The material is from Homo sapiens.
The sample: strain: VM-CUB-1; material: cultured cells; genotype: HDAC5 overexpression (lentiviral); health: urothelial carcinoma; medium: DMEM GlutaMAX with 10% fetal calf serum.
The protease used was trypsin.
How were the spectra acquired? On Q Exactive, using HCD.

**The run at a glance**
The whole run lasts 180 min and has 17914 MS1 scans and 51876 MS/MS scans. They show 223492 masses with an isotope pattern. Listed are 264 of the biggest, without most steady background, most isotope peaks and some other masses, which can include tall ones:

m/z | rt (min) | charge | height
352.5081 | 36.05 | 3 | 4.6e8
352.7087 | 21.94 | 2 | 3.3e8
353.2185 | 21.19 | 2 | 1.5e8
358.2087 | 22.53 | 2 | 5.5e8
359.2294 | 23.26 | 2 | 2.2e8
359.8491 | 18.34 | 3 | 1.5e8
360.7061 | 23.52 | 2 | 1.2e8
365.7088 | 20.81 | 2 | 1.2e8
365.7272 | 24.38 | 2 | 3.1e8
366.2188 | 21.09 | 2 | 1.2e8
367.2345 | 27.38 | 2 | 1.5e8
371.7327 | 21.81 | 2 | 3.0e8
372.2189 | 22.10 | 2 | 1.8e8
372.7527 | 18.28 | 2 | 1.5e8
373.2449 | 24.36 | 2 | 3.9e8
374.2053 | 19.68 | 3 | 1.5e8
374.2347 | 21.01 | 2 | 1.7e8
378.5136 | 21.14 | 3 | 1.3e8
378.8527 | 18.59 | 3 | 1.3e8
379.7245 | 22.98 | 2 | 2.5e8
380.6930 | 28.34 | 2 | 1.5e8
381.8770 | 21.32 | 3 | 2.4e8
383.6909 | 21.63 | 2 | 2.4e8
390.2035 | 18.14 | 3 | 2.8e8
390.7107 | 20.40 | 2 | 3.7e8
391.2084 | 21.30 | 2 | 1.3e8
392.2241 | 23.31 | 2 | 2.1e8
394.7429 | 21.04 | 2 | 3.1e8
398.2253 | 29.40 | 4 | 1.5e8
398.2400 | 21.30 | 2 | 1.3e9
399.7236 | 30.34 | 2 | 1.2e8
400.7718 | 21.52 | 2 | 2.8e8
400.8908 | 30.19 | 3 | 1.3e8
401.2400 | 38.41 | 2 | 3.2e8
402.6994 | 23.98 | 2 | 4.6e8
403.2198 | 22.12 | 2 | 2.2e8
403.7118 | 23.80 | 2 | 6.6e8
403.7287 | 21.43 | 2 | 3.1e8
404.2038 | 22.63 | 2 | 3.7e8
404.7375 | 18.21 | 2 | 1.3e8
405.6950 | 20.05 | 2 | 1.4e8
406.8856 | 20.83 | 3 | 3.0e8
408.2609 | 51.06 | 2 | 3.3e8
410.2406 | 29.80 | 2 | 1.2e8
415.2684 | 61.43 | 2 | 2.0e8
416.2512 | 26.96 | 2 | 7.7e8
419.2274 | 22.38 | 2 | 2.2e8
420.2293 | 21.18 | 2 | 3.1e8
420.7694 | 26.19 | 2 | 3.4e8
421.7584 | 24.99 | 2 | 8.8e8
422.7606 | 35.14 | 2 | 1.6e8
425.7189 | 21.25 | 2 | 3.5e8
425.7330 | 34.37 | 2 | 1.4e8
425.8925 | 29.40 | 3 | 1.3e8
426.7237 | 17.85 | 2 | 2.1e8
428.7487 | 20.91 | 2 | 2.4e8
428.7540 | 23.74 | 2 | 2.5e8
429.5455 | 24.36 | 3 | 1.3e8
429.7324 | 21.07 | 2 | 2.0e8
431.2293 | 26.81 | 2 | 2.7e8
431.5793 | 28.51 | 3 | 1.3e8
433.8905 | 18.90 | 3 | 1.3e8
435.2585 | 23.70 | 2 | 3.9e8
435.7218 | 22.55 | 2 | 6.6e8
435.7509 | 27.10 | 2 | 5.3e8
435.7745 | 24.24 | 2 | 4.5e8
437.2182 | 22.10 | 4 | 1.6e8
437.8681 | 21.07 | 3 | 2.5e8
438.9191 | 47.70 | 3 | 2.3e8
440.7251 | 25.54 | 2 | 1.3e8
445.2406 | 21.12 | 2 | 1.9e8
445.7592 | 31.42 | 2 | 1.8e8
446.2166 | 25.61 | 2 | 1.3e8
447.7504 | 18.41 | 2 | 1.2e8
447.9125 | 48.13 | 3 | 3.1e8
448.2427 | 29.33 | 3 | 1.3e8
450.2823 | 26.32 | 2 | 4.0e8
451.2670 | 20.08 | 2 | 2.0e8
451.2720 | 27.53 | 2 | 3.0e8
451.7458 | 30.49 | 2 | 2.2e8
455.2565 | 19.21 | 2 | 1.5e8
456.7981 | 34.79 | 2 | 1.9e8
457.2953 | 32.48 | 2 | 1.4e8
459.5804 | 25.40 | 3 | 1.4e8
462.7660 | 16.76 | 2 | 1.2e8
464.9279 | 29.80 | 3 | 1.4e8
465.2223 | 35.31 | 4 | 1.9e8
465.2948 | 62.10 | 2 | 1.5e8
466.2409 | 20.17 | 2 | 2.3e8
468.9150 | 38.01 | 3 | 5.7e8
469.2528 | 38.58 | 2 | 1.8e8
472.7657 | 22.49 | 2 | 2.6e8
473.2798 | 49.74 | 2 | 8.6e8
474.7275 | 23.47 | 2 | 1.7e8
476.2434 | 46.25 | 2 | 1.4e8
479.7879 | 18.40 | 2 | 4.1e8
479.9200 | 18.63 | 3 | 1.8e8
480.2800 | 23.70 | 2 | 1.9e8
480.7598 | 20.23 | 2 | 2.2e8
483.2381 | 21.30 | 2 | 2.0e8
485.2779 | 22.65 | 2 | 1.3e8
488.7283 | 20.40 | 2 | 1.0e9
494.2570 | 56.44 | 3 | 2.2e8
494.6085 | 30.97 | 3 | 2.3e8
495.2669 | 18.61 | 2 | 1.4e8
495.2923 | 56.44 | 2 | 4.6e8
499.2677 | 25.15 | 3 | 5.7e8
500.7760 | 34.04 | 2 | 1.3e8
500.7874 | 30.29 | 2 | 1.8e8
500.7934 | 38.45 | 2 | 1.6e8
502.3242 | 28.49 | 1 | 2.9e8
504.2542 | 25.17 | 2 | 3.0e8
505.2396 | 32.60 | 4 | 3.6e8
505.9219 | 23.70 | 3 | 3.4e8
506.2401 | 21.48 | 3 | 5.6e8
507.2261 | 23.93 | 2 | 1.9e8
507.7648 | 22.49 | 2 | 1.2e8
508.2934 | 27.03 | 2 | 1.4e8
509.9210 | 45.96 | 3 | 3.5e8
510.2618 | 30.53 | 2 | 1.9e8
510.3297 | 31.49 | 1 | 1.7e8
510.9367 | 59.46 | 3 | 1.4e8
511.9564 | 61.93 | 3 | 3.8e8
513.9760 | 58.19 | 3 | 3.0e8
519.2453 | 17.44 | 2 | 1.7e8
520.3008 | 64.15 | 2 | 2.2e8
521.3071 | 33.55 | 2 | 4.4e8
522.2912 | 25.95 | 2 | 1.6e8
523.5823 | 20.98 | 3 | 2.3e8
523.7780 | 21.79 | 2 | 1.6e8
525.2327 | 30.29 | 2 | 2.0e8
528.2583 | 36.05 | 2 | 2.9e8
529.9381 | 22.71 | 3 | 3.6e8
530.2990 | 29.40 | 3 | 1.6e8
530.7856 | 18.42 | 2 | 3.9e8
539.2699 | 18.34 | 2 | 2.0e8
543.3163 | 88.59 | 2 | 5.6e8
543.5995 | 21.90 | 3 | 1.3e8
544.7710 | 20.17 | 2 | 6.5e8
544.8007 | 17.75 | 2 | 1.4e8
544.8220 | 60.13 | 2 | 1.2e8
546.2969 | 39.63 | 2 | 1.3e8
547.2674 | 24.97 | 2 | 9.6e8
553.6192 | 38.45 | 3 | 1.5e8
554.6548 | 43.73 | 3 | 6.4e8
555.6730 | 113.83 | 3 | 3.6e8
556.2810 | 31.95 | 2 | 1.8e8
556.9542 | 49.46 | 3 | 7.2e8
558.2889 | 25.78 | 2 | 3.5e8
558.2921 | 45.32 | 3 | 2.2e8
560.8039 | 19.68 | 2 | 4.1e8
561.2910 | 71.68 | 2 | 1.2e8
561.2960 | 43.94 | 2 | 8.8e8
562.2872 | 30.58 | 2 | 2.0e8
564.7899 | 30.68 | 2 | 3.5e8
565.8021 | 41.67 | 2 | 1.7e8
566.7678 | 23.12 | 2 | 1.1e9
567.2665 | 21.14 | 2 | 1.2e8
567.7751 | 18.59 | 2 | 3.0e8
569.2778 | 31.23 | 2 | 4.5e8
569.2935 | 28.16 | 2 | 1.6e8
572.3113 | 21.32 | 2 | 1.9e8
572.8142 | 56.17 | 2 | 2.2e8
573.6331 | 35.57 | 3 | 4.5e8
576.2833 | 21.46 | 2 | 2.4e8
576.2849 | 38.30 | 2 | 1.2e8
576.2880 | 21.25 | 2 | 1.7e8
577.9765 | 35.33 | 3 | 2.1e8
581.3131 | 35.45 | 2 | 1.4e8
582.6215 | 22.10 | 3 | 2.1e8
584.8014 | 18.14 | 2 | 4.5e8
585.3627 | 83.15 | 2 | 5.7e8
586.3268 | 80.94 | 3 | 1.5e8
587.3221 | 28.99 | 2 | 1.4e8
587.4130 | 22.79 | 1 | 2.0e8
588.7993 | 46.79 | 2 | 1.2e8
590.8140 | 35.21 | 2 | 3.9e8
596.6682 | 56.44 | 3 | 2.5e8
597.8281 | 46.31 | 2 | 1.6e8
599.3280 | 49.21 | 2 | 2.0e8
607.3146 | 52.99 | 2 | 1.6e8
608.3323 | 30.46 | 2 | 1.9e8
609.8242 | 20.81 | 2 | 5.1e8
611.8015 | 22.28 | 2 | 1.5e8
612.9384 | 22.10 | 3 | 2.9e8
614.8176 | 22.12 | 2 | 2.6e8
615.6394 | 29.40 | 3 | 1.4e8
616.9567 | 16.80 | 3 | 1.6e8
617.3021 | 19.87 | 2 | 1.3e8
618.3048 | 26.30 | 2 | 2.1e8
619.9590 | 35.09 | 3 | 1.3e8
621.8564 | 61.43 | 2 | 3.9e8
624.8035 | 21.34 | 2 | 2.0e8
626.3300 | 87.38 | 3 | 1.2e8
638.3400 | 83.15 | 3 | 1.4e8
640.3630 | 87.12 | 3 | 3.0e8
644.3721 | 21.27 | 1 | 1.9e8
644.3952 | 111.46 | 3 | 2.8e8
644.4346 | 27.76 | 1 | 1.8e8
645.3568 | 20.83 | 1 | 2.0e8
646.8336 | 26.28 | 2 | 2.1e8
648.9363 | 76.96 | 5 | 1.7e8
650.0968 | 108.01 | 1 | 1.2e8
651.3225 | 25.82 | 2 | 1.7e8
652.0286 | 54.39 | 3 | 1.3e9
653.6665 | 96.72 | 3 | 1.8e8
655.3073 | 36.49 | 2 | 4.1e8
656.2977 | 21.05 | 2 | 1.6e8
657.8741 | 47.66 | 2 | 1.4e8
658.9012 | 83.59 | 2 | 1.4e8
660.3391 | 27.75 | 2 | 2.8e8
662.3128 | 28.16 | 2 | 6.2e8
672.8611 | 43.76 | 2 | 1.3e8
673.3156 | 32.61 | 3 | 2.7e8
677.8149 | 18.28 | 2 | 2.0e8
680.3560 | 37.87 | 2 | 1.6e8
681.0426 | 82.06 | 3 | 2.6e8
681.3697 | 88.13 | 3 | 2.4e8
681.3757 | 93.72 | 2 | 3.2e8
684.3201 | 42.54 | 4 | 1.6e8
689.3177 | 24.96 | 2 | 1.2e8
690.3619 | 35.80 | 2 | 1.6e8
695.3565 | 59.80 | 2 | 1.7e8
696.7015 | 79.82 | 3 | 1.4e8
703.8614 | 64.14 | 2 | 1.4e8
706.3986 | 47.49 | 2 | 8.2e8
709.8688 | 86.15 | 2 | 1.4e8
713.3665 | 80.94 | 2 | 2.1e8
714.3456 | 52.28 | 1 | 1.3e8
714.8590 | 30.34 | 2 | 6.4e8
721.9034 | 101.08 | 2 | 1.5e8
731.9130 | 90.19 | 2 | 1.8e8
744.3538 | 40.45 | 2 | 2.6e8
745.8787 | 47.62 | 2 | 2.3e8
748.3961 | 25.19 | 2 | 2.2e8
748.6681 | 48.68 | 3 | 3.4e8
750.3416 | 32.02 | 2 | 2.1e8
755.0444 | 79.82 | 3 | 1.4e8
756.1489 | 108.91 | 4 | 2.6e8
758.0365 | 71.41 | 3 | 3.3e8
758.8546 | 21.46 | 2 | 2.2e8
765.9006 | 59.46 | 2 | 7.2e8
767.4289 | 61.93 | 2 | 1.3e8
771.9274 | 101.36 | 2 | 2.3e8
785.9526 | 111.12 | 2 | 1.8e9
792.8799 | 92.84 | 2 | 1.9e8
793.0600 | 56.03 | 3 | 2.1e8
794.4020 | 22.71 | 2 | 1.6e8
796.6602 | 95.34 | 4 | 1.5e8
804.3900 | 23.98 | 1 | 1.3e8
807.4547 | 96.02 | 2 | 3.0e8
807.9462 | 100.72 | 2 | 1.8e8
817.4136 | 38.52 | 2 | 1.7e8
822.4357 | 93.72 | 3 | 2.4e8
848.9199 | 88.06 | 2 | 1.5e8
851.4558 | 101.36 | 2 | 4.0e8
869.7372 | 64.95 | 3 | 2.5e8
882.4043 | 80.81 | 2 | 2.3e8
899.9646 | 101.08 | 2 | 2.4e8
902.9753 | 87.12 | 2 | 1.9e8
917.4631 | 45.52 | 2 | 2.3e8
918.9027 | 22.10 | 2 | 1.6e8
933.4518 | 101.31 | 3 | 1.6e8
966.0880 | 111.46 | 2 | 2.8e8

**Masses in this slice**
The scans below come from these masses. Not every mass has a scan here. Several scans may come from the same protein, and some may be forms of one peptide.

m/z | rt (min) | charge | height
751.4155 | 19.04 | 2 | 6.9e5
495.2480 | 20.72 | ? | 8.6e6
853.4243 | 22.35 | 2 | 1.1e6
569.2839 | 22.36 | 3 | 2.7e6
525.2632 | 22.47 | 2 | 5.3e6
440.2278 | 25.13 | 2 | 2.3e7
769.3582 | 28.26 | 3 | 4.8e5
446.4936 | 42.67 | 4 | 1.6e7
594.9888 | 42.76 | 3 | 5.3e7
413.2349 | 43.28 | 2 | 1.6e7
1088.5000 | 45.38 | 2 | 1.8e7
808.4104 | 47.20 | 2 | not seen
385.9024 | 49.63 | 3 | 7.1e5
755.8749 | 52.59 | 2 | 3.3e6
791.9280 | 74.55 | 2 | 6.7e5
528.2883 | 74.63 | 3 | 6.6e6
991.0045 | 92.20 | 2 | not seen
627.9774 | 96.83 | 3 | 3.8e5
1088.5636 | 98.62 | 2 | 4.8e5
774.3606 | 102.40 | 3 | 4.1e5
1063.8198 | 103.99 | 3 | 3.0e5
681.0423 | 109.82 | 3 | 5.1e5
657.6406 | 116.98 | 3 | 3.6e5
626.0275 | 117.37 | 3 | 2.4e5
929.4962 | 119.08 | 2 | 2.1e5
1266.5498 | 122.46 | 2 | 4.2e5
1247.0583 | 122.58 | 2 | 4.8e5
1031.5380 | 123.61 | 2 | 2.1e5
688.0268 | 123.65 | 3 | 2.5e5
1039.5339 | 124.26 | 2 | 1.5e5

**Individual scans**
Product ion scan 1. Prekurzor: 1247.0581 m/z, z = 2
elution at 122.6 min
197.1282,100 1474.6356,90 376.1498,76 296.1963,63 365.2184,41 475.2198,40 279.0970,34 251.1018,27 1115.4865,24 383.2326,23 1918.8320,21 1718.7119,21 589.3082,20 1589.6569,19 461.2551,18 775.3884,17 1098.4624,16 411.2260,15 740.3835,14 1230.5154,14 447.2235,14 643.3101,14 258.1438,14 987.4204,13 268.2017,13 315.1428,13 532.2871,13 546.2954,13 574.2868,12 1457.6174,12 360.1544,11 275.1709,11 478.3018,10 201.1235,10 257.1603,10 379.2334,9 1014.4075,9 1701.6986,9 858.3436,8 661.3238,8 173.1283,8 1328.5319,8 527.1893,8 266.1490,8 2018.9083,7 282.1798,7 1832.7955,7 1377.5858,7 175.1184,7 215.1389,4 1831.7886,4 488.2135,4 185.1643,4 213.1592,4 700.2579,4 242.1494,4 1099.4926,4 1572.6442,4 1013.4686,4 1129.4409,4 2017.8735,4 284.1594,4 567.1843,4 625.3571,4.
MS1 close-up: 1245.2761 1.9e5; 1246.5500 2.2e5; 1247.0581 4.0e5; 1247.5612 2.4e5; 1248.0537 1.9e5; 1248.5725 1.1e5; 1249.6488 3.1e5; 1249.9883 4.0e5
Peptide call: DYPVVSIEDPFDQ(-nh3)DDWGAWQK
Certainty: less likely, 35%
Source protein: Alpha-enolase (ENO1, P06733), if the peptide is right
Interpreted peaks: 376.1498 = b3+, 296.1963 = internal PVV, 475.2198 = b4+, 279.0970 = b2+, 251.1018 = a2+, 1718.7119 = b15+, 589.3082 = y5+, 461.2551 = y3+, 775.3884 = y6+, 1098.4624 = y9-H2O+, 447.2235 = a4+, 643.3101 = b6-H2O+, 258.1438 = y2-NH3+, 987.4204 = y8-H2O+, 315.1428 = internal WGA, 532.2871 = y4+, 546.2954 = a5+, 574.2868 = b5+, 1457.6174 = y12-H2O+, 360.1544 = internal DPF, 275.1709 = y2+, 257.1603 = y2-H2O+, 1701.6986 = b15-NH3+, 661.3238 = b6+, 1832.7955 = y15+, 1099.4926 = y19-NH3++, 1572.6442 = y13-H2O+, 625.3571 = internal PVVSIE

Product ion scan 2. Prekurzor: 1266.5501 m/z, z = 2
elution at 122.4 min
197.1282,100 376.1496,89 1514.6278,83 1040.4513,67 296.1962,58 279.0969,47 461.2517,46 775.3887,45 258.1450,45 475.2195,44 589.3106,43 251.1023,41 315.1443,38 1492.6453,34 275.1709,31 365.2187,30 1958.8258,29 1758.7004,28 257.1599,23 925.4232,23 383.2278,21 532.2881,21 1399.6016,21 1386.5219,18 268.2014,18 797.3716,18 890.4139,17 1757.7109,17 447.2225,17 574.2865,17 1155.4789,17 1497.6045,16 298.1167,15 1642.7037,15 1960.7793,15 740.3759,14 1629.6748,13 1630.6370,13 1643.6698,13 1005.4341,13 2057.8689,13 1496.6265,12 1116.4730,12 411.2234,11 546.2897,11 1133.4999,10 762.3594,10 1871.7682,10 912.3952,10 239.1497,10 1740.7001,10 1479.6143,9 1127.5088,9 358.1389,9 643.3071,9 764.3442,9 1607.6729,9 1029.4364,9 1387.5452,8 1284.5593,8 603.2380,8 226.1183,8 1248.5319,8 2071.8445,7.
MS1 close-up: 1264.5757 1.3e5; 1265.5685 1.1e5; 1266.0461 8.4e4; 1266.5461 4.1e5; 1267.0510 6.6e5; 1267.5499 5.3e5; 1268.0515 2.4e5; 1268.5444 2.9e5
Peptide call: DYPVVSIEDPFDQDDWGAWQK plus a sodium ion in place of a proton (+21.982 Da), site not determined
Certainty: highly likely, 90%
Source protein: Alpha-enolase (ENO1, P06733)
Interpreted peaks: 197.1282 = internal PV, 376.1496 = b3+, 1040.4513 = b9+, 296.1962 = internal PVV, 279.0969 = b2+, 461.2517 = y3+, 775.3887 = y6+, 258.1450 = y2-NH3+, 475.2195 = b4+, 589.3106 = y5+, 251.1023 = a2+, 315.1443 = internal WQ, 1492.6453 = y12+, 275.1709 = y2+, 1958.8258 = y16+, 1758.7004 = y14+, 257.1599 = y2-H2O+, 925.4232 = b8+, 383.2278 = internal PVVS, 532.2881 = y4+, 1399.6016 = b12+, 890.4139 = y7+, 1757.7109 = b15+, 447.2225 = a4+, 574.2865 = b5+, 1642.7037 = b14+, 1005.4341 = y8+, 2057.8689 = y17+, 1116.4730 = y9-NH3+, 546.2897 = a5+, 1133.4999 = y9+, 1871.7682 = y15+, 1740.7001 = b15-NH3+, 1127.5088 = y19++, 358.1389 = b3-H2O+, 643.3071 = b6-H2O+, 1607.6729 = y13+, 1029.4364 = y17++, 1284.5593 = b11+, 603.2380 = internal PFDQD, 1248.5319 = y10+, 2071.8445 = b18+

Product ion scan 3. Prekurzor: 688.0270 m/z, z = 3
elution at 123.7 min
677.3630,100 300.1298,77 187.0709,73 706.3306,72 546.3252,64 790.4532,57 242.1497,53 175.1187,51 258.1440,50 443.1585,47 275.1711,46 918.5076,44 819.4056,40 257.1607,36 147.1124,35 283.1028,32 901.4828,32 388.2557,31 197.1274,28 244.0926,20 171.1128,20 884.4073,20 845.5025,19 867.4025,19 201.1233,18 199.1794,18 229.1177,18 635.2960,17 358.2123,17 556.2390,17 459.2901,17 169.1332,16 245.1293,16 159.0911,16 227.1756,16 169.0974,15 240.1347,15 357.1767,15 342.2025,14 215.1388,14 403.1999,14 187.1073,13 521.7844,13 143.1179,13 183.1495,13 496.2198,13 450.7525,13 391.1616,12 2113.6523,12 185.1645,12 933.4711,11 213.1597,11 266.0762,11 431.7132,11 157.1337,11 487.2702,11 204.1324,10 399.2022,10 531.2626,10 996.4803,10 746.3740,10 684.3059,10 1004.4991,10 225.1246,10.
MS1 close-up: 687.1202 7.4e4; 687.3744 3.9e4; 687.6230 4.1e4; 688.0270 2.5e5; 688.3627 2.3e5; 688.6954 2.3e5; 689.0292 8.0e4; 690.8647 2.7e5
Peptide call: NGQVELNEFLQLMSAIQK
Certainty: almost certain, 99%
Source protein: Glycerol-3-phosphate dehydrogenase, mitochondrial (GPD2, P43304)
Interpreted peaks: 677.3630 = y6+, 300.1298 = b3+, 546.3252 = y5+, 790.4532 = y7+, 258.1440 = y2-NH3+, 275.1711 = y2+, 918.5076 = y8+, 257.1607 = y2-H2O+, 147.1124 = y1+, 283.1028 = b3-NH3+, 901.4828 = y8-NH3+, 388.2557 = y3+, 884.4073 = b8+, 459.2901 = y4+, 357.1767 = internal QVE, 342.2025 = internal VEL, 403.1999 = internal LMSA, 450.7525 = y8-H2O++, 391.1616 = internal NEF, 399.2022 = b4+

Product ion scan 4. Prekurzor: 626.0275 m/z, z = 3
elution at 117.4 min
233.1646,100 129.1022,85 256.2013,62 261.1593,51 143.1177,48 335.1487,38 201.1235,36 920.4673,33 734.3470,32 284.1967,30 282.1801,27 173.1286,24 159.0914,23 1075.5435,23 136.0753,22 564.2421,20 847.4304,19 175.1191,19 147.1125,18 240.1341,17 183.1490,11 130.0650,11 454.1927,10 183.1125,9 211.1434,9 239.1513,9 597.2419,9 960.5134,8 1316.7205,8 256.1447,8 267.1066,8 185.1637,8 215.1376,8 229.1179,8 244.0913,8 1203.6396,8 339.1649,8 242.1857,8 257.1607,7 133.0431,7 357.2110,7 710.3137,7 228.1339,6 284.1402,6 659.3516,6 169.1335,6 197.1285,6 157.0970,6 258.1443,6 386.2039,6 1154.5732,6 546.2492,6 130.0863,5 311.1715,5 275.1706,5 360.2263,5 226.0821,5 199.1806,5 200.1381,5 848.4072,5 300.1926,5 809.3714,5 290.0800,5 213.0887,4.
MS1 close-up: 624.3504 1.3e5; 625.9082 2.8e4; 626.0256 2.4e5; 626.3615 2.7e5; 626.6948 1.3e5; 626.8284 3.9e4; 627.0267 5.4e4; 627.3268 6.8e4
Peptide call: FLVTVIKDLLGLC(cam)EQK
Certainty: almost certain, 99%
Source protein: Exportin-1 (XPO1, O14980)
Interpreted peaks: 233.1646 = a2+, 129.1022 = y1-H2O+, 261.1593 = b2+, 734.3470 = y6+, 284.1967 = internal LLG, 282.1801 = internal VTV-H2O, 1075.5435 = y9+, 564.2421 = y4+, 847.4304 = y7+, 147.1125 = y1+, 960.5134 = y8+, 1316.7205 = y11+, 1203.6396 = y10+, 339.1649 = y5++, 257.1607 = y2-H2O+, 133.0431 = Imm-C(cam), 357.2110 = internal IKD, 258.1443 = y2-NH3+, 386.2039 = y3-H2O+, 130.0863 = y1-NH3+, 275.1706 = y2+, 360.2263 = b3+, 300.1926 = internal VTV

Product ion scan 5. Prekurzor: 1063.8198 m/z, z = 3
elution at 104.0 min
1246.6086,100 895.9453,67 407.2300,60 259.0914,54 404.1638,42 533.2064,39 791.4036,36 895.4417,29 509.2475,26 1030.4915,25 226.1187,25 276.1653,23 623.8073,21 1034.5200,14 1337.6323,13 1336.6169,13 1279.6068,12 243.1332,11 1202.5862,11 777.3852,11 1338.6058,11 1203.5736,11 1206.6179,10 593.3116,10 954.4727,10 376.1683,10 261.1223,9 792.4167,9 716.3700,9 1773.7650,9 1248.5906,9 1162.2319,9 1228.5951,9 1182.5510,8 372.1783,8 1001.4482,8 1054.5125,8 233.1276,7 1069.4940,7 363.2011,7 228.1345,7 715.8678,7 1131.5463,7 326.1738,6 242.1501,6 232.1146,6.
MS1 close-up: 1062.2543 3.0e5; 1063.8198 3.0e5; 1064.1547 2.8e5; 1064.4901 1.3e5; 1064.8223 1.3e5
Peptide call: VSGFDALSNGAHFIC(cam)NYGPGGNYPTWPYK
Certainty: highly likely, 90%
Source protein: Glioma pathogenesis-related protein 1 (GLIPR1, P48060)
Interpreted peaks: 407.2300 = y3+, 791.4036 = y6+, 226.1187 = b3-H2O+, 1336.6169 = y12+, 1279.6068 = y11+, 777.3852 = b8+, 593.3116 = y4+, 954.4727 = y7+, 1773.7650 = y15+, 1182.5510 = y10+

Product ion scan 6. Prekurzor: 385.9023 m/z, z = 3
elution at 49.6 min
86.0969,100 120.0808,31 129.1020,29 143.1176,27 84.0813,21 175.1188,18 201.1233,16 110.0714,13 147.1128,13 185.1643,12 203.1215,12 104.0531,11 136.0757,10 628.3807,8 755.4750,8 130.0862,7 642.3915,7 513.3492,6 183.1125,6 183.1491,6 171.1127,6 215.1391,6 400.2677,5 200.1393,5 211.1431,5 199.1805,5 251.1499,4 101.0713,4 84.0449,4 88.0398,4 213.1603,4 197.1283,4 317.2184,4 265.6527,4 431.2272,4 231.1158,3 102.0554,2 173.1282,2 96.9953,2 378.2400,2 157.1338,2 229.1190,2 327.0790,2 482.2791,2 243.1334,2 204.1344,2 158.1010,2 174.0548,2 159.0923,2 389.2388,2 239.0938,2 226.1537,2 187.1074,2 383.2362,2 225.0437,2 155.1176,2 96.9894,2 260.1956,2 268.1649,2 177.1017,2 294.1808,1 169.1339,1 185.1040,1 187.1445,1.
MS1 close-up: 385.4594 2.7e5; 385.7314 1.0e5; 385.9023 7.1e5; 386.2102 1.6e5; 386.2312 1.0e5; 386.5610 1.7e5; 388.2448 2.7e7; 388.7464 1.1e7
Peptide call: GLMVLELPKR
Certainty: almost certain, 99%
Source protein: Nuclear pore complex protein Nup88 (NUP88, Q99567)
Interpreted peaks: 86.0969 = Imm-L/I, 143.1176 = a2+, 84.0813 = Imm-K-NH3, 175.1188 = y1+, 185.1643 = internal VL-CO, 203.1215 = internal MV-CO, 104.0531 = Imm-M, 755.4750 = y6+, 642.3915 = y5+, 513.3492 = y4+, 183.1491 = internal LP-CO, 171.1127 = b2+, 215.1391 = internal LE-CO, 400.2677 = y3+, 211.1431 = internal LP, 84.0449 = Imm-E-H2O, 213.1603 = internal VL, 231.1158 = internal MV, 102.0554 = Imm-E, 378.2400 = y6++, 243.1334 = internal LE, 226.1537 = internal PK, 383.2362 = y3-NH3+

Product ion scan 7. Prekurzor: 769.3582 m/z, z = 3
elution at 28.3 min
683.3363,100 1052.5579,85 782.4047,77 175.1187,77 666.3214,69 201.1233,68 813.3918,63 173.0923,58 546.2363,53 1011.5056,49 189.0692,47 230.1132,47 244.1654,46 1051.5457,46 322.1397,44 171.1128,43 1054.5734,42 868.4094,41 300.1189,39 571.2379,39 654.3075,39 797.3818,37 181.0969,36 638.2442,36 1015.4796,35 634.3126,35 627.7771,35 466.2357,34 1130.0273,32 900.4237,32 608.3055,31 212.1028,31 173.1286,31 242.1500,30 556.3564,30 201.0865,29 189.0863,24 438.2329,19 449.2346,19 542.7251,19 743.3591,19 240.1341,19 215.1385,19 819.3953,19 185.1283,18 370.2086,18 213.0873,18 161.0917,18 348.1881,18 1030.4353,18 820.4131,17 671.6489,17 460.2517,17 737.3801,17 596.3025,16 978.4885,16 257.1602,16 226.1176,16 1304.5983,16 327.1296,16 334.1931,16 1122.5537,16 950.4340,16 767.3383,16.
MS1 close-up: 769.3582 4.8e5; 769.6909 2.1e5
Peptide call: (cam)-MDKNASTFEDVTQVSSAYQK
Certainty: less likely, 35%
Source protein: Src substrate cortactin (CTTN, Q14247), if the peptide is right
Interpreted peaks: 683.3363 = y6+, 782.4047 = y7+, 546.2363 = b4+, 1011.5056 = y9+, 189.0692 = b1+, 438.2329 = y3+, 596.3025 = y5+, 257.1602 = y2-H2O+

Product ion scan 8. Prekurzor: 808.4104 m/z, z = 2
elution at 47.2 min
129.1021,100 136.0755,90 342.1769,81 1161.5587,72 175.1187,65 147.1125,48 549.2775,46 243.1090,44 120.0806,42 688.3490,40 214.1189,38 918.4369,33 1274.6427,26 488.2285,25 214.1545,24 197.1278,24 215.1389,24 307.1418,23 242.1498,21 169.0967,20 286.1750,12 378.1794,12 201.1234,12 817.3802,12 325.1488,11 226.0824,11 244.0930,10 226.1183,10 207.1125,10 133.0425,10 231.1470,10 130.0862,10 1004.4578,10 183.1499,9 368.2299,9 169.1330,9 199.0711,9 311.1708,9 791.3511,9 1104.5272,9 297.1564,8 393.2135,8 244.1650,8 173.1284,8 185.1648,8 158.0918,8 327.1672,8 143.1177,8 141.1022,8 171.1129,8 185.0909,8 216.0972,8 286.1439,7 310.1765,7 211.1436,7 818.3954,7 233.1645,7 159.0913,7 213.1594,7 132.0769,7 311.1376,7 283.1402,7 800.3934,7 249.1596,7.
Peptide call: VNQIGSVTES(-h2o)LQAC(cam)K
Certainty: about even, 55%
Competing matches: VNQIGSVTES(-h2o)IQAC(cam)K - less likely, 30%
I/L variants: identical fragment masses.
Source protein: Alpha-enolase (ENO1, P06733) (or a close relative)
Interpreted peaks (top candidate): 129.1021 = y1-H2O+, 342.1769 = b3+, 1161.5587 = y11+, 147.1125 = y1+, 688.3490 = y6+, 214.1189 = b2+, 918.4369 = y8+, 1274.6427 = y12+, 488.2285 = y4-H2O+, 307.1418 = y2+, 378.1794 = y3+, 817.3802 = y7+, 325.1488 = b3-NH3+, 133.0425 = Imm-C(cam), 130.0862 = y1-NH3+, 311.1708 = internal S(-h2o)LQ, 1104.5272 = y10+

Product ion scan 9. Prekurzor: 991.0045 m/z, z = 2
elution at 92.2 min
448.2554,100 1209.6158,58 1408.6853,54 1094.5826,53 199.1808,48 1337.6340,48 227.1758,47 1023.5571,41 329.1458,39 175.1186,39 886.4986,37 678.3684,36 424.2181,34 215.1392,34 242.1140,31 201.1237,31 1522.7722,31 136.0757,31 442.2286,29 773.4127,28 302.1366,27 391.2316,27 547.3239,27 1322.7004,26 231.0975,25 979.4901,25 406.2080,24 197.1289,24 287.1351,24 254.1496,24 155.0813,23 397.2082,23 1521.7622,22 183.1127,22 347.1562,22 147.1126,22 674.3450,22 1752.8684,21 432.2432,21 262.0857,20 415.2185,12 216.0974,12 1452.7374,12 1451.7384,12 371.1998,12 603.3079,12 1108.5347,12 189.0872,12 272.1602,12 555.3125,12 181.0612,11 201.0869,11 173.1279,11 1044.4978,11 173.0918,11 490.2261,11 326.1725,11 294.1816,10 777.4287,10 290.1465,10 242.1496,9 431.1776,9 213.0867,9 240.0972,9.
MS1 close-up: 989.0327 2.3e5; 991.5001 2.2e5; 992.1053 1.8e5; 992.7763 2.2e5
Peptide call: STASLLATQESDVMVGPFK
Certainty: almost certain, 99%
Source protein: PALM2-AKAP2 fusion protein (PALM2AKAP2, Q9Y2D5)
Interpreted peaks: 448.2554 = y4+, 1408.6853 = y13+, 1337.6340 = y12+, 329.1458 = b4-H2O+, 678.3684 = y6+, 242.1140 = b3-H2O+, 1522.7722 = y14+ iso1, 442.2286 = b5-H2O+, 302.1366 = internal SDV, 391.2316 = y3+, 547.3239 = y5+, 979.4901 = y9+, 254.1496 = internal VGP, 1521.7622 = y14+, 347.1562 = b4+, 147.1126 = y1+, 1108.5347 = y10+, 189.0872 = b2+, 272.1602 = internal ASL, 555.3125 = b6-H2O+, 294.1816 = y2+, 777.4287 = y7+, 431.1776 = internal ESDV

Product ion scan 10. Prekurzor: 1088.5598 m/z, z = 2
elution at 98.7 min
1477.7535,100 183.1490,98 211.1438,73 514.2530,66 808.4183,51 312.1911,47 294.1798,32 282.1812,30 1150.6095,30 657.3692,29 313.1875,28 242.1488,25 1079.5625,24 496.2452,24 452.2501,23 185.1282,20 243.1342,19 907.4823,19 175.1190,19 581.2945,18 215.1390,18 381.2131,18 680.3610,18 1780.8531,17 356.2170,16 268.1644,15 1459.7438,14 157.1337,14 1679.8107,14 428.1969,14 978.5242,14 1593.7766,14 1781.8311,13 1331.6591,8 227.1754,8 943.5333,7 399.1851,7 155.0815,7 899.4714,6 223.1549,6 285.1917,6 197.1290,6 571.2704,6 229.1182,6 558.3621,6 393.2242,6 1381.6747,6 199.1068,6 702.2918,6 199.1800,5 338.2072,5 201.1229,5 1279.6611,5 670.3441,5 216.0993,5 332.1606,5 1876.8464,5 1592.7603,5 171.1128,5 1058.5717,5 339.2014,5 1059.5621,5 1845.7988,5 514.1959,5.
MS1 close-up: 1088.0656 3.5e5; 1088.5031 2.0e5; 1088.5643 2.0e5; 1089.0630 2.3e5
Peptide call: unassigned
A peptide near this m/z would explain some peaks: LAPITSDPTEATAVGAVEASFK, 2+, precursor 1088.07. Ions: 185.1282 = b2+, 282.1812 = b3+, 294.1798 = y2+, 381.2131 = y3+, 452.2501 = y4+, 581.2945 = y5+, 680.3610 = y6+, 808.4183 = y8+, 907.4823 = y9+, 978.5242 = y10+, 1150.6095 = y12+, 1279.6611 = y13+, 1477.7535 = y15+, 1679.8107 = y17+, 1780.8531 = y18+

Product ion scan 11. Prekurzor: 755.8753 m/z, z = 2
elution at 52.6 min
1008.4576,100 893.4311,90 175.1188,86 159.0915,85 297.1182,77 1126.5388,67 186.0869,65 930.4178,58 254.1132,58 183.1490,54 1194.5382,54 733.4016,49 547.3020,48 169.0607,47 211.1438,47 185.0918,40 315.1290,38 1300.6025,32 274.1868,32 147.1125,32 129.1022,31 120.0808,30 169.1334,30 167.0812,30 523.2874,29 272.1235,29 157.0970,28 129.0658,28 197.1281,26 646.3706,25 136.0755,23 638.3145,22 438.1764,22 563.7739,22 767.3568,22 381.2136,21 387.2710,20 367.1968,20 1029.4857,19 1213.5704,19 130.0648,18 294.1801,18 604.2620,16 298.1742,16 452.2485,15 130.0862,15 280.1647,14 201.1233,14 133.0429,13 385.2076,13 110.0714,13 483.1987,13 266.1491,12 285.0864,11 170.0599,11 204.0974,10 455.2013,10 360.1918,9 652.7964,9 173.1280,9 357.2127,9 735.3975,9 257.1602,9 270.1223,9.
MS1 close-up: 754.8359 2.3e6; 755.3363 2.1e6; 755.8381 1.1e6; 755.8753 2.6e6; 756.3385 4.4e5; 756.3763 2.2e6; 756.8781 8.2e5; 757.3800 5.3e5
Peptide call: LPSSPVYEDAASFK
Certainty: almost certain, 99%
Source protein: Src substrate cortactin (CTTN, Q14247)
Interpreted peaks: 1126.5388 = y10+, 930.4178 = y8+, 254.1132 = internal PSS-H2O, 183.1490 = a2+, 211.1438 = b2+, 1300.6025 = y12+, 147.1125 = y1+, 129.1022 = y1-H2O+, 120.0808 = Imm-F, 523.2874 = y5+, 272.1235 = internal PSS, 136.0755 = Imm-Y, 638.3145 = y6+, 563.7739 = y10++, 767.3568 = y7+, 381.2136 = y3+, 367.1968 = b4-H2O+, 1029.4857 = y9+, 1213.5704 = y11+, 294.1801 = y2+, 604.2620 = internal PVYED, 298.1742 = b3+, 452.2485 = y4+, 130.0862 = y1-NH3+, 280.1647 = b3-H2O+, 385.2076 = b4+, 360.1918 = internal PVY, 357.2127 = a4+
Probably co-isolated: EGQWDC(cam)SVC(cam)LVR, 2+, precursor 754.83. Ions: 175.1188 = y1+, 274.1868 = y2+, 315.1290 = b3+, 387.2710 = y3+, 547.3020 = y4+, 646.3706 = y5+, 733.4016 = y6+, 893.4311 = y7+, 1008.4576 = y8+, 1194.5382 = y9+

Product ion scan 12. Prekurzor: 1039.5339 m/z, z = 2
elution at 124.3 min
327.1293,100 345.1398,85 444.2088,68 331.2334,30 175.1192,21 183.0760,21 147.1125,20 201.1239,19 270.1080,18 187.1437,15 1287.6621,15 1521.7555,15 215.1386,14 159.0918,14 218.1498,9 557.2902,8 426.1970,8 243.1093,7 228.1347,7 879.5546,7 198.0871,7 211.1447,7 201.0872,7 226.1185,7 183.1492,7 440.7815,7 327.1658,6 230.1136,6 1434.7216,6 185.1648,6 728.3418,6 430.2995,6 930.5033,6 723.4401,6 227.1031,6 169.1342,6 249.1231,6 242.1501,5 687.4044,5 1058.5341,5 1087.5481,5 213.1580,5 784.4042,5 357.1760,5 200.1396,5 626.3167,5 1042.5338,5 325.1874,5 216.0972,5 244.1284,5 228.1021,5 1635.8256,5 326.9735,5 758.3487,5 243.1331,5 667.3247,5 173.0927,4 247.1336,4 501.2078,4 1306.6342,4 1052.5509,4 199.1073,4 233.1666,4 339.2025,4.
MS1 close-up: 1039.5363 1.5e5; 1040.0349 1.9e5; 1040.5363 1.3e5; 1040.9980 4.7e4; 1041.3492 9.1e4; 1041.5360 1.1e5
Peptide call: (ac)-SASGVLSFTQQGWEQVLAK
Certainty: almost certain, 99%
Source protein: Sec1 family domain-containing protein 2 (SCFD2, Q8WU76)
Interpreted peaks: 327.1293 = b4-H2O+, 345.1398 = b4+, 444.2088 = b5+, 331.2334 = y3+, 183.0760 = b2-H2O+, 147.1125 = y1+, 201.1239 = y2-NH3+, 270.1080 = b3-H2O+, 1287.6621 = y11+, 1521.7555 = y13+, 159.0918 = Imm-W, 218.1498 = y2+, 557.2902 = b6+, 426.1970 = b5-H2O+, 228.1347 = internal QV, 198.0871 = internal ASG-H2O, 201.0872 = b2+, 226.1185 = internal SGV-H2O, 230.1136 = internal TQ, 1434.7216 = y12+, 185.1648 = internal VL-CO, 430.2995 = y4+, 930.5033 = y8+, 249.1231 = internal FT, 687.4044 = y6+, 213.1580 = internal VL, 357.1760 = internal EQV, 200.1396 = y2-H2O+, 626.3167 = b7-H2O+, 216.0972 = internal ASG, 244.1284 = internal SGV, 173.0927 = a2+, 501.2078 = internal QGWE

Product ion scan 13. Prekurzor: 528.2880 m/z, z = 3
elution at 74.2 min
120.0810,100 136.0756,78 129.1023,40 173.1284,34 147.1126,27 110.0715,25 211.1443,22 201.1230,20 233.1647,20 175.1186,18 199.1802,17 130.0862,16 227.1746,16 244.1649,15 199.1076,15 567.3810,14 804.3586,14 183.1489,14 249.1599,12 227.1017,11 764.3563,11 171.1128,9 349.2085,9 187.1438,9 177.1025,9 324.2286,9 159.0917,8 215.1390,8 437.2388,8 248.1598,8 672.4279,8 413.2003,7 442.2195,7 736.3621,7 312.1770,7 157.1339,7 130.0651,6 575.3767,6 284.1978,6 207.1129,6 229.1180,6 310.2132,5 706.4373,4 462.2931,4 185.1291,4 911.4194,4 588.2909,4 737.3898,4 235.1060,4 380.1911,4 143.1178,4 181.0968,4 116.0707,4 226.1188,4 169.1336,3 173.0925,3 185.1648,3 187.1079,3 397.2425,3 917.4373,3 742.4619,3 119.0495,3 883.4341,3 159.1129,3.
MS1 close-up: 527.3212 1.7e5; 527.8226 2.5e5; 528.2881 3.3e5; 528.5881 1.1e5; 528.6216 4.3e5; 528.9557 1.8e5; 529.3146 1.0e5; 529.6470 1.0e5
Peptide call: YSLRDEFPLLTTK
Certainty: almost certain, 99%
Source protein: Thymidylate synthase (TYMS, P04818)
Interpreted peaks: 120.0810 = Imm-F, 136.0756 = Imm-Y, 129.1023 = y1-H2O+, 147.1126 = y1+, 130.0862 = y1-NH3+, 764.3563 = b6+, 349.2085 = y3+, 324.2286 = internal PLL, 248.1598 = y2+, 672.4279 = y6+, 736.3621 = a6+, 575.3767 = y5+, 462.2931 = y4+, 911.4194 = b7+, 116.0707 = y2-NH3++, 883.4341 = a7+

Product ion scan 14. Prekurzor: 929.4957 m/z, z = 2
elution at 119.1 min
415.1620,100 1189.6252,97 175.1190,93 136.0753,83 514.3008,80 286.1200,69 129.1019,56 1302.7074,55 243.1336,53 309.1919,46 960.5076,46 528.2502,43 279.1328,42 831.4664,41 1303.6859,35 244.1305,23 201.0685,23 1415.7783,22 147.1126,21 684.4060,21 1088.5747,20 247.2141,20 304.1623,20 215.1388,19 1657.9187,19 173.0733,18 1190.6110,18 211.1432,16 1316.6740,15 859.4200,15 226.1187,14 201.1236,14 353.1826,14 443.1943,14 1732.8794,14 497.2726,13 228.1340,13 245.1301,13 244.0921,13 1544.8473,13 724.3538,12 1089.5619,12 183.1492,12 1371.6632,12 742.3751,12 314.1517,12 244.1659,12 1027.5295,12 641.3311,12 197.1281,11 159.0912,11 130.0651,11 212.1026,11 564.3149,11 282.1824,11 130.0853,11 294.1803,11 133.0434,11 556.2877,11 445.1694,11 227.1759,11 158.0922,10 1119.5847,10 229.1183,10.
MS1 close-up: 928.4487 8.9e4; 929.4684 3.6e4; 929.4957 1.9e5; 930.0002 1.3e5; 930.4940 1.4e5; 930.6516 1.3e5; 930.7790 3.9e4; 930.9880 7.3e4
Peptide call: not identified

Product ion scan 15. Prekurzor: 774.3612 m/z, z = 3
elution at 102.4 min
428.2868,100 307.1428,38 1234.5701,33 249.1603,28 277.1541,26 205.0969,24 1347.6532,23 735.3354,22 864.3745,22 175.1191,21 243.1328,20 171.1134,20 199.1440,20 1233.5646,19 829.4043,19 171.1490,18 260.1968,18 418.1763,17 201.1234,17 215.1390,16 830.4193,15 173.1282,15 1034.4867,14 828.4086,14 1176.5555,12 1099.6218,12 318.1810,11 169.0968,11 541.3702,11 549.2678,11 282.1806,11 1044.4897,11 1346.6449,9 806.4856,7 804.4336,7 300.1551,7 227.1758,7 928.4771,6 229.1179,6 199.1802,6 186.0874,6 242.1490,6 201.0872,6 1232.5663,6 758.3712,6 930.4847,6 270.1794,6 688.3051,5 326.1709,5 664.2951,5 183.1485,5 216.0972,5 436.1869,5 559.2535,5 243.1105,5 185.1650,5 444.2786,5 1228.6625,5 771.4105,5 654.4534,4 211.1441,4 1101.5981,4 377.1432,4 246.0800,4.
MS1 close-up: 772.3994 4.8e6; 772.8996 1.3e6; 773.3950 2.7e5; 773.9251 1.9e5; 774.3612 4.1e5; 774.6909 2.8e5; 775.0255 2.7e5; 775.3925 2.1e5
Peptide call: LYVTYFGGDEAAGLEADLEC(cam)K
Certainty: highly likely, 90%
Source protein: Alanine--tRNA ligase, cytoplasmic (AARS1, P49588)
Interpreted peaks: 307.1428 = y2+, 249.1603 = a2+, 277.1541 = b2+, 735.3354 = y6+, 864.3745 = y7+, 418.1763 = y3-H2O+, 1034.4867 = y9+, 1176.5555 = y11+, 549.2678 = y4+, 300.1551 = internal GLE, 242.1490 = internal AGL, 664.2951 = y5+, 436.1869 = y3+, 377.1432 = internal FGGD

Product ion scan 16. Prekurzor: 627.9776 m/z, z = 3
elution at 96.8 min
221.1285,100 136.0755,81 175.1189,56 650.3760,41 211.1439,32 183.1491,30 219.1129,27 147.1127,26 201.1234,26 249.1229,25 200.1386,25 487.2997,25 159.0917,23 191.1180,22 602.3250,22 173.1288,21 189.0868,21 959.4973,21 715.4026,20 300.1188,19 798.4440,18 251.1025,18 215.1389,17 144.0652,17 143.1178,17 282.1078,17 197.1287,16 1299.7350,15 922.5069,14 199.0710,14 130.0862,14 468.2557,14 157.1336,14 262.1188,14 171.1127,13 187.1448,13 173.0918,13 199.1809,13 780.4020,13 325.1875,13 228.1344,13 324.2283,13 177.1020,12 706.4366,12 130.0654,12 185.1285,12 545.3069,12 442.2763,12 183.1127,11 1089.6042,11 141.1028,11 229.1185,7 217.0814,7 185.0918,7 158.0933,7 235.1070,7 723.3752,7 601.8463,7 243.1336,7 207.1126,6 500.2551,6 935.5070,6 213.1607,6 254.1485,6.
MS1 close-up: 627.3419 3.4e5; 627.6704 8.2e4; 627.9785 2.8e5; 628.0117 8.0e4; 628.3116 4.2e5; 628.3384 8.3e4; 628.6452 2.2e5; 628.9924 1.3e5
Peptide call: DTTALSFFHM(ox)LN(deam)GAALR
Certainty: highly likely, 90%
Source protein: Leucine-rich PPR motif-containing protein, mitochondrial (LRPPRC, P42704)
Interpreted peaks: 175.1189 = y1+, 487.2997 = y5+, 602.3250 = y6+, 189.0868 = a2+, 715.4026 = y7+, 300.1188 = b3-H2O+, 798.4440 = y8-CH4SO+, 199.0710 = b2-H2O+, 468.2557 = y9-CH4SO++, 217.0814 = b2+, 158.0933 = y1-NH3+, 500.2551 = y9++, 935.5070 = y9-CH4SO+

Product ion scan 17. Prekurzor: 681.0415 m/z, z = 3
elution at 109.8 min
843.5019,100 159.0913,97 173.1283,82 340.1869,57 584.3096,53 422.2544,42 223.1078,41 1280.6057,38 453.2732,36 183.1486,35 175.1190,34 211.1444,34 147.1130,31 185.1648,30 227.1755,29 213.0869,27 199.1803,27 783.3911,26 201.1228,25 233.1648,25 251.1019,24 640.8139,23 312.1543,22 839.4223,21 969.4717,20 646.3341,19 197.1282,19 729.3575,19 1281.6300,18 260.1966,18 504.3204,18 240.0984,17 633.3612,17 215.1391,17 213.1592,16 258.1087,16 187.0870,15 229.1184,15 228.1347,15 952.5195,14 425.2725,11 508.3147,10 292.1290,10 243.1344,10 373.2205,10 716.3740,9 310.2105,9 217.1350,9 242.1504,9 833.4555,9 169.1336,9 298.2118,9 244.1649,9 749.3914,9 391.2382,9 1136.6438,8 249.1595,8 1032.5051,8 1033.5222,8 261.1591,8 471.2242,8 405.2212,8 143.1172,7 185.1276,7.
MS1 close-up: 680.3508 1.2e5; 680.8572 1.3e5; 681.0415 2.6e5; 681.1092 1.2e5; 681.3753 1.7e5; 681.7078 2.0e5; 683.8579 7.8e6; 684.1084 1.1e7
Peptide call: EQIKLDEGWVPLEIMIK
Certainty: highly likely, 90%
Source protein: Lupus La protein (SSB, P05455)
Interpreted peaks: 843.5019 = y7+, 159.0913 = Imm-W, 340.1869 = internal PLE, 584.3096 = internal PLEIM, 422.2544 = y7++, 453.2732 = internal PLEI, 147.1130 = y1+, 839.4223 = b7-NH3+, 260.1966 = y2+, 504.3204 = y4+, 240.0984 = b2-H2O+, 633.3612 = y5+, 258.1087 = b2+, 310.2105 = internal VPL, 391.2382 = y3+

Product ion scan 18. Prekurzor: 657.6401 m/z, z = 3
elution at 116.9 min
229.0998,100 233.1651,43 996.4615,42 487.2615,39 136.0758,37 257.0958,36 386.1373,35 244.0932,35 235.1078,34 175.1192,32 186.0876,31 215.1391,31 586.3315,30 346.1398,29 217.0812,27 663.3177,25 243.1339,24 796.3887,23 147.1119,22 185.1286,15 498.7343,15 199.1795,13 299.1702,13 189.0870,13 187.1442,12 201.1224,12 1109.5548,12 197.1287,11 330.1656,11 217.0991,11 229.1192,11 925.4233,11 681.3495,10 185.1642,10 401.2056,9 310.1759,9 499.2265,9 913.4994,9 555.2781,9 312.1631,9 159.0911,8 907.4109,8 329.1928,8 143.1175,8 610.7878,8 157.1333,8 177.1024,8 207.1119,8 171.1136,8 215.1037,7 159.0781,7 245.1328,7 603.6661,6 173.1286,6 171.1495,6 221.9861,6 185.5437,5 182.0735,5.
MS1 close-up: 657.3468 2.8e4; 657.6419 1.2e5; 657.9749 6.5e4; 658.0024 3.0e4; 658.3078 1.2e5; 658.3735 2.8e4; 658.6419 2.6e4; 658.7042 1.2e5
Peptide call: C(pyrocam)LELFSELAEDKENYK
Certainty: more likely than not, 75%
Source protein: Heat shock protein HSP 90-beta (HSP90AB1, P08238), if the peptide is right
Interpreted peaks: 229.0998 = a2+, 996.4615 = y8+, 136.0758 = Imm-Y, 257.0958 = b2+, 386.1373 = b3+, 663.3177 = y11++, 796.3887 = y6+, 147.1119 = y1+, 498.7343 = y8++, 1109.5548 = y9+, 330.1656 = internal SEL, 925.4233 = y7+, 681.3495 = y5+, 401.2056 = internal SELA, 310.1759 = y2+, 499.2265 = b4+, 555.2781 = y9++, 907.4109 = y7-H2O+, 610.7878 = y10-H2O++

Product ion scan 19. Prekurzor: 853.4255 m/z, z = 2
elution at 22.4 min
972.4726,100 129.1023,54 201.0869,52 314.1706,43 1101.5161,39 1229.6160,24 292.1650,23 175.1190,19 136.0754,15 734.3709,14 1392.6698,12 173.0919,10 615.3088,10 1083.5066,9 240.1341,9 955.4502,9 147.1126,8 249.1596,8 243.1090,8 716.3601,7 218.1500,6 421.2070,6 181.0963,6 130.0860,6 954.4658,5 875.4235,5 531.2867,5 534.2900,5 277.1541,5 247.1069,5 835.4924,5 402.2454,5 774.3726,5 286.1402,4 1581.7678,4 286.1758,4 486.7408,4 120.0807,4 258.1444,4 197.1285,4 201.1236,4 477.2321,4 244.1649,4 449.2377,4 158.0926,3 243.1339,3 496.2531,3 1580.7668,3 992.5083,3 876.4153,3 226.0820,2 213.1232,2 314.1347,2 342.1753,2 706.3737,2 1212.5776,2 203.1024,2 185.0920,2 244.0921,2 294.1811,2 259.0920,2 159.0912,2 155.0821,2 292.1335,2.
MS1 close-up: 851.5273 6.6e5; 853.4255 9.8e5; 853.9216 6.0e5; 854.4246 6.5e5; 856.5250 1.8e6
Peptide call: AELYKEPTNEELNR
Certainty: almost certain, 99%
Source protein: Nucleolar protein 6 (NOL6, Q9H6R4)
Interpreted peaks: 972.4726 = y8+, 201.0869 = b2+, 314.1706 = b3+, 1101.5161 = y9+, 1229.6160 = y10+, 292.1650 = internal YK, 175.1190 = y1+, 136.0754 = Imm-Y, 734.3709 = b6+, 1392.6698 = y11+, 173.0919 = a2+, 615.3088 = y10++, 1083.5066 = y9-H2O+, 240.1341 = internal KE-H2O, 955.4502 = y8-NH3+, 249.1596 = internal LY-CO, 716.3601 = b6-H2O+, 421.2070 = internal YKE, 954.4658 = y8-H2O+, 875.4235 = y7+, 531.2867 = y4+, 534.2900 = internal ELYK, 277.1541 = internal LY, 402.2454 = y3+, 774.3726 = y6+, 286.1758 = a3+, 486.7408 = y8++, 258.1444 = internal KE, 477.2321 = b4+, 449.2377 = a4+, 158.0926 = y1-NH3+, 243.1339 = internal EL, 226.0820 = internal NE-H2O, 706.3737 = a6+, 1212.5776 = y10-NH3+, 244.0921 = internal NE, 259.0920 = internal EE

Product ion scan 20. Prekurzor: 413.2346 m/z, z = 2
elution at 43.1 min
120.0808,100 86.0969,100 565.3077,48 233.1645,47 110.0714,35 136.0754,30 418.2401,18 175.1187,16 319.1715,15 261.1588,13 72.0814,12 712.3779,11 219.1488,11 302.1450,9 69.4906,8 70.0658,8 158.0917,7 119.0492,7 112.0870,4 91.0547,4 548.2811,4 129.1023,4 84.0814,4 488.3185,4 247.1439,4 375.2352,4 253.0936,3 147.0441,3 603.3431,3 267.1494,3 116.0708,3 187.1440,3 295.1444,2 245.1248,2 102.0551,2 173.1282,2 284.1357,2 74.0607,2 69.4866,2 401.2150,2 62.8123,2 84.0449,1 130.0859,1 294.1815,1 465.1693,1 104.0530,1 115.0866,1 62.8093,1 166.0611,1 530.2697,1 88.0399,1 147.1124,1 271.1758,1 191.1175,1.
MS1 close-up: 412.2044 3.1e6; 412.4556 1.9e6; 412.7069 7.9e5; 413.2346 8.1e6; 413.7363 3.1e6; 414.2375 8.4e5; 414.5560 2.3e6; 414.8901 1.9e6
Peptide call: LFFVGSR
Certainty: almost certain, 99%
Source protein: Large neutral amino acids transporter small subunit 1 (SLC7A5, Q01650) (or a close relative)
Interpreted peaks: 120.0808 = Imm-F, 86.0969 = Imm-L/I, 565.3077 = y5+, 233.1645 = a2+, 418.2401 = y4+, 175.1187 = y1+, 319.1715 = y3+, 261.1588 = b2+, 72.0814 = Imm-V, 712.3779 = y6+, 219.1488 = internal FV-CO, 302.1450 = y3-NH3+, 158.0917 = y1-NH3+, 112.0870 = Imm-R-NH3, 548.2811 = y5-NH3+, 247.1439 = internal FV, 267.1494 = internal FF-CO, 295.1444 = internal FF, 245.1248 = y2-NH3+, 401.2150 = y4-NH3+

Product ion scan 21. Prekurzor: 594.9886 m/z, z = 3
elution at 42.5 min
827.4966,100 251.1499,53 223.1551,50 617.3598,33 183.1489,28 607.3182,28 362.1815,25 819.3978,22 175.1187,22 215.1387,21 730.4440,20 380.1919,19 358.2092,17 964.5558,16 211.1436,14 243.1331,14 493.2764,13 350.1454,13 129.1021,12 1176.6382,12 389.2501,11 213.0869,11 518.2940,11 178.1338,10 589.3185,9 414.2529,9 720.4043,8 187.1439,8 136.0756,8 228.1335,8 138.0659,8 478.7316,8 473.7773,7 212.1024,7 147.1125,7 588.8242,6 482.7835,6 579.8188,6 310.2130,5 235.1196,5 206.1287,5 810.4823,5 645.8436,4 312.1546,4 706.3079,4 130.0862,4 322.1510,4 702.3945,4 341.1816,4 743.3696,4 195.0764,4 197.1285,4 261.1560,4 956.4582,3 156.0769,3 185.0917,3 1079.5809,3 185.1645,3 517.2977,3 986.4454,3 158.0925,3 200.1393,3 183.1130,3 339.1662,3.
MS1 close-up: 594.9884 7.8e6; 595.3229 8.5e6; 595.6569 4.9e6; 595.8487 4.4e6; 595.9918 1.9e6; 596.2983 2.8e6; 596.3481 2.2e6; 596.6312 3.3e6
Peptide call: HLEINPDHPIVETLR
Certainty: almost certain, 99%
Source protein: Heat shock protein HSP 90-beta (HSP90AB1, P08238)
Interpreted peaks: 827.4966 = y7+, 251.1499 = b2+, 223.1551 = a2+, 617.3598 = y5+, 183.1489 = internal PI-CO, 607.3182 = b5+, 362.1815 = b3-H2O+, 819.3978 = b7+, 175.1187 = y1+, 215.1387 = internal TL, 730.4440 = y6+, 380.1919 = b3+, 964.5558 = y8+, 211.1436 = internal PI, 243.1331 = internal LE, 493.2764 = b4+, 350.1454 = internal PDH, 1176.6382 = y10+, 389.2501 = y3+, 213.0869 = internal PD, 518.2940 = y4+, 414.2529 = y7++, 187.1439 = internal TL-CO, 228.1335 = internal IN, 478.7316 = b8++, 473.7773 = y8-H2O++, 212.1024 = internal NP, 588.8242 = y10++, 482.7835 = y8++, 579.8188 = y10-H2O++, 310.2130 = internal PIV, 235.1196 = internal HP, 645.8436 = y11++, 197.1285 = internal TL-H2O, 956.4582 = b8+, 185.0917 = internal PD-CO, 1079.5809 = y9+, 158.0925 = y1-NH3+, 200.1393 = internal IN-CO

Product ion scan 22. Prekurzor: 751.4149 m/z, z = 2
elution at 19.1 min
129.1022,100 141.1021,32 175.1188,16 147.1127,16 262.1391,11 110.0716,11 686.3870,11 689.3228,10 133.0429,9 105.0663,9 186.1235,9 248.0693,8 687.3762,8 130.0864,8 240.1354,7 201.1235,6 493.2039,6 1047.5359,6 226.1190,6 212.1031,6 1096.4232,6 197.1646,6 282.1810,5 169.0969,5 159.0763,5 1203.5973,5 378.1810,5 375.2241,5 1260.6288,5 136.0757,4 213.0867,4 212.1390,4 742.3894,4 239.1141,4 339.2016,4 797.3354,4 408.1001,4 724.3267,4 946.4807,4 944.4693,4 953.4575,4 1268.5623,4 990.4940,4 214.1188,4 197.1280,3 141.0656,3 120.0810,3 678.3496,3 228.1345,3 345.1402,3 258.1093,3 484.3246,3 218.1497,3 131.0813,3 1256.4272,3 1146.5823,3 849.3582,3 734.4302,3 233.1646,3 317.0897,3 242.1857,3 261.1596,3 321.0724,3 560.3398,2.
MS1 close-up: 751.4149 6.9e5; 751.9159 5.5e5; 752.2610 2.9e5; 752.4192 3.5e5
Peptide call: KLNVTEQEK(cam)IDK
Certainty: more likely than not, 75%
Source protein: Alpha-enolase (ENO1, P06733), if the peptide is right
Interpreted peaks: 129.1022 = y1-H2O+, 147.1127 = y1+, 262.1391 = y2+, 687.3762 = y11++, 130.0864 = y1-NH3+, 1047.5359 = y8+, 375.2241 = y3+, 1260.6288 = y10+, 339.2016 = b3-NH3+, 946.4807 = y7+, 678.3496 = b11++, 1146.5823 = y9+, 242.1857 = b2+, 560.3398 = y4+

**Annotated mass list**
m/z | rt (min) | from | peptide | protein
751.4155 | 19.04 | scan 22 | KLNVTEQEK(cam)IDK (uncertain) | ENO1, if the peptide is right
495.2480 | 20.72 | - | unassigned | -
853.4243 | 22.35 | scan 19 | AELYKEPTNEELNR | NOL6
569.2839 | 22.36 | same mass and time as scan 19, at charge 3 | AELYKEPTNEELNR | NOL6
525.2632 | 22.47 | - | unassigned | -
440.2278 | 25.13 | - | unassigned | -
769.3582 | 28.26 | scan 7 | (cam)-MDKNASTFEDVTQVSSAYQK (only a guess) | CTTN, if the peptide is right
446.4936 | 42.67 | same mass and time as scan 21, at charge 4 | HLEINPDHPIVETLR | HSP90AB1
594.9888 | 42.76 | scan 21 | HLEINPDHPIVETLR | HSP90AB1
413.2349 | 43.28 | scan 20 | LFFVGSR | SLC7A5 (or a close relative)
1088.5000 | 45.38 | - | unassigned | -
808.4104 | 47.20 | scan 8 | VNQIGSVTES(-h2o)LQAC(cam)K (I or L uncertain) | ENO1 (or a close relative)
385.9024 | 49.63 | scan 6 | GLMVLELPKR | NUP88
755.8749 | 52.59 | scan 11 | LPSSPVYEDAASFK | CTTN
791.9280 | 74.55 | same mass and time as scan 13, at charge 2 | YSLRDEFPLLTTK | TYMS
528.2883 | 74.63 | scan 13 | YSLRDEFPLLTTK | TYMS
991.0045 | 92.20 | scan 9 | STASLLATQESDVMVGPFK | PALM2AKAP2
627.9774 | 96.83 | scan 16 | DTTALSFFHM(ox)LN(deam)GAALR | LRPPRC
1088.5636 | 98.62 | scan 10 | unassigned | -
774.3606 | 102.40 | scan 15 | LYVTYFGGDEAAGLEADLEC(cam)K | AARS1
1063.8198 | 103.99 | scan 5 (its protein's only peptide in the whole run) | VSGFDALSNGAHFIC(cam)NYGPGGNYPTWPYK | GLIPR1 (rests on one peptide)
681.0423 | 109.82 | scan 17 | EQIKLDEGWVPLEIMIK | SSB
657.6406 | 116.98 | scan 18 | C(pyrocam)LELFSELAEDKENYK (uncertain) | HSP90AB1, if the peptide is right
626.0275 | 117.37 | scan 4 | FLVTVIKDLLGLC(cam)EQK | XPO1
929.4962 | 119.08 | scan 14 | unassigned | -
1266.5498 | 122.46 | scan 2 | DYPVVSIEDPFDQDDWGAWQK with a sodium ion in place of a proton (+21.982 Da) (unlocalised) | ENO1
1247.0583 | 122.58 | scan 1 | DYPVVSIEDPFDQ(-nh3)DDWGAWQK (only a guess) | ENO1, if the peptide is right
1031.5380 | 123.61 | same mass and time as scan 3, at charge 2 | NGQVELNEFLQLMSAIQK | GPD2
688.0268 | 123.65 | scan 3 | NGQVELNEFLQLMSAIQK | GPD2
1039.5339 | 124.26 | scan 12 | (ac)-SASGVLSFTQQGWEQVLAK | SCFD2

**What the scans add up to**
- Scans 2 and 8: 2 peptides of Alpha-enolase (ENO1, P06733). These scans cover residues 286-306 and 344-358 of its 434 residues. 1 of the peptides could also come from a close relative. Scans 1 and 22 may belong here too.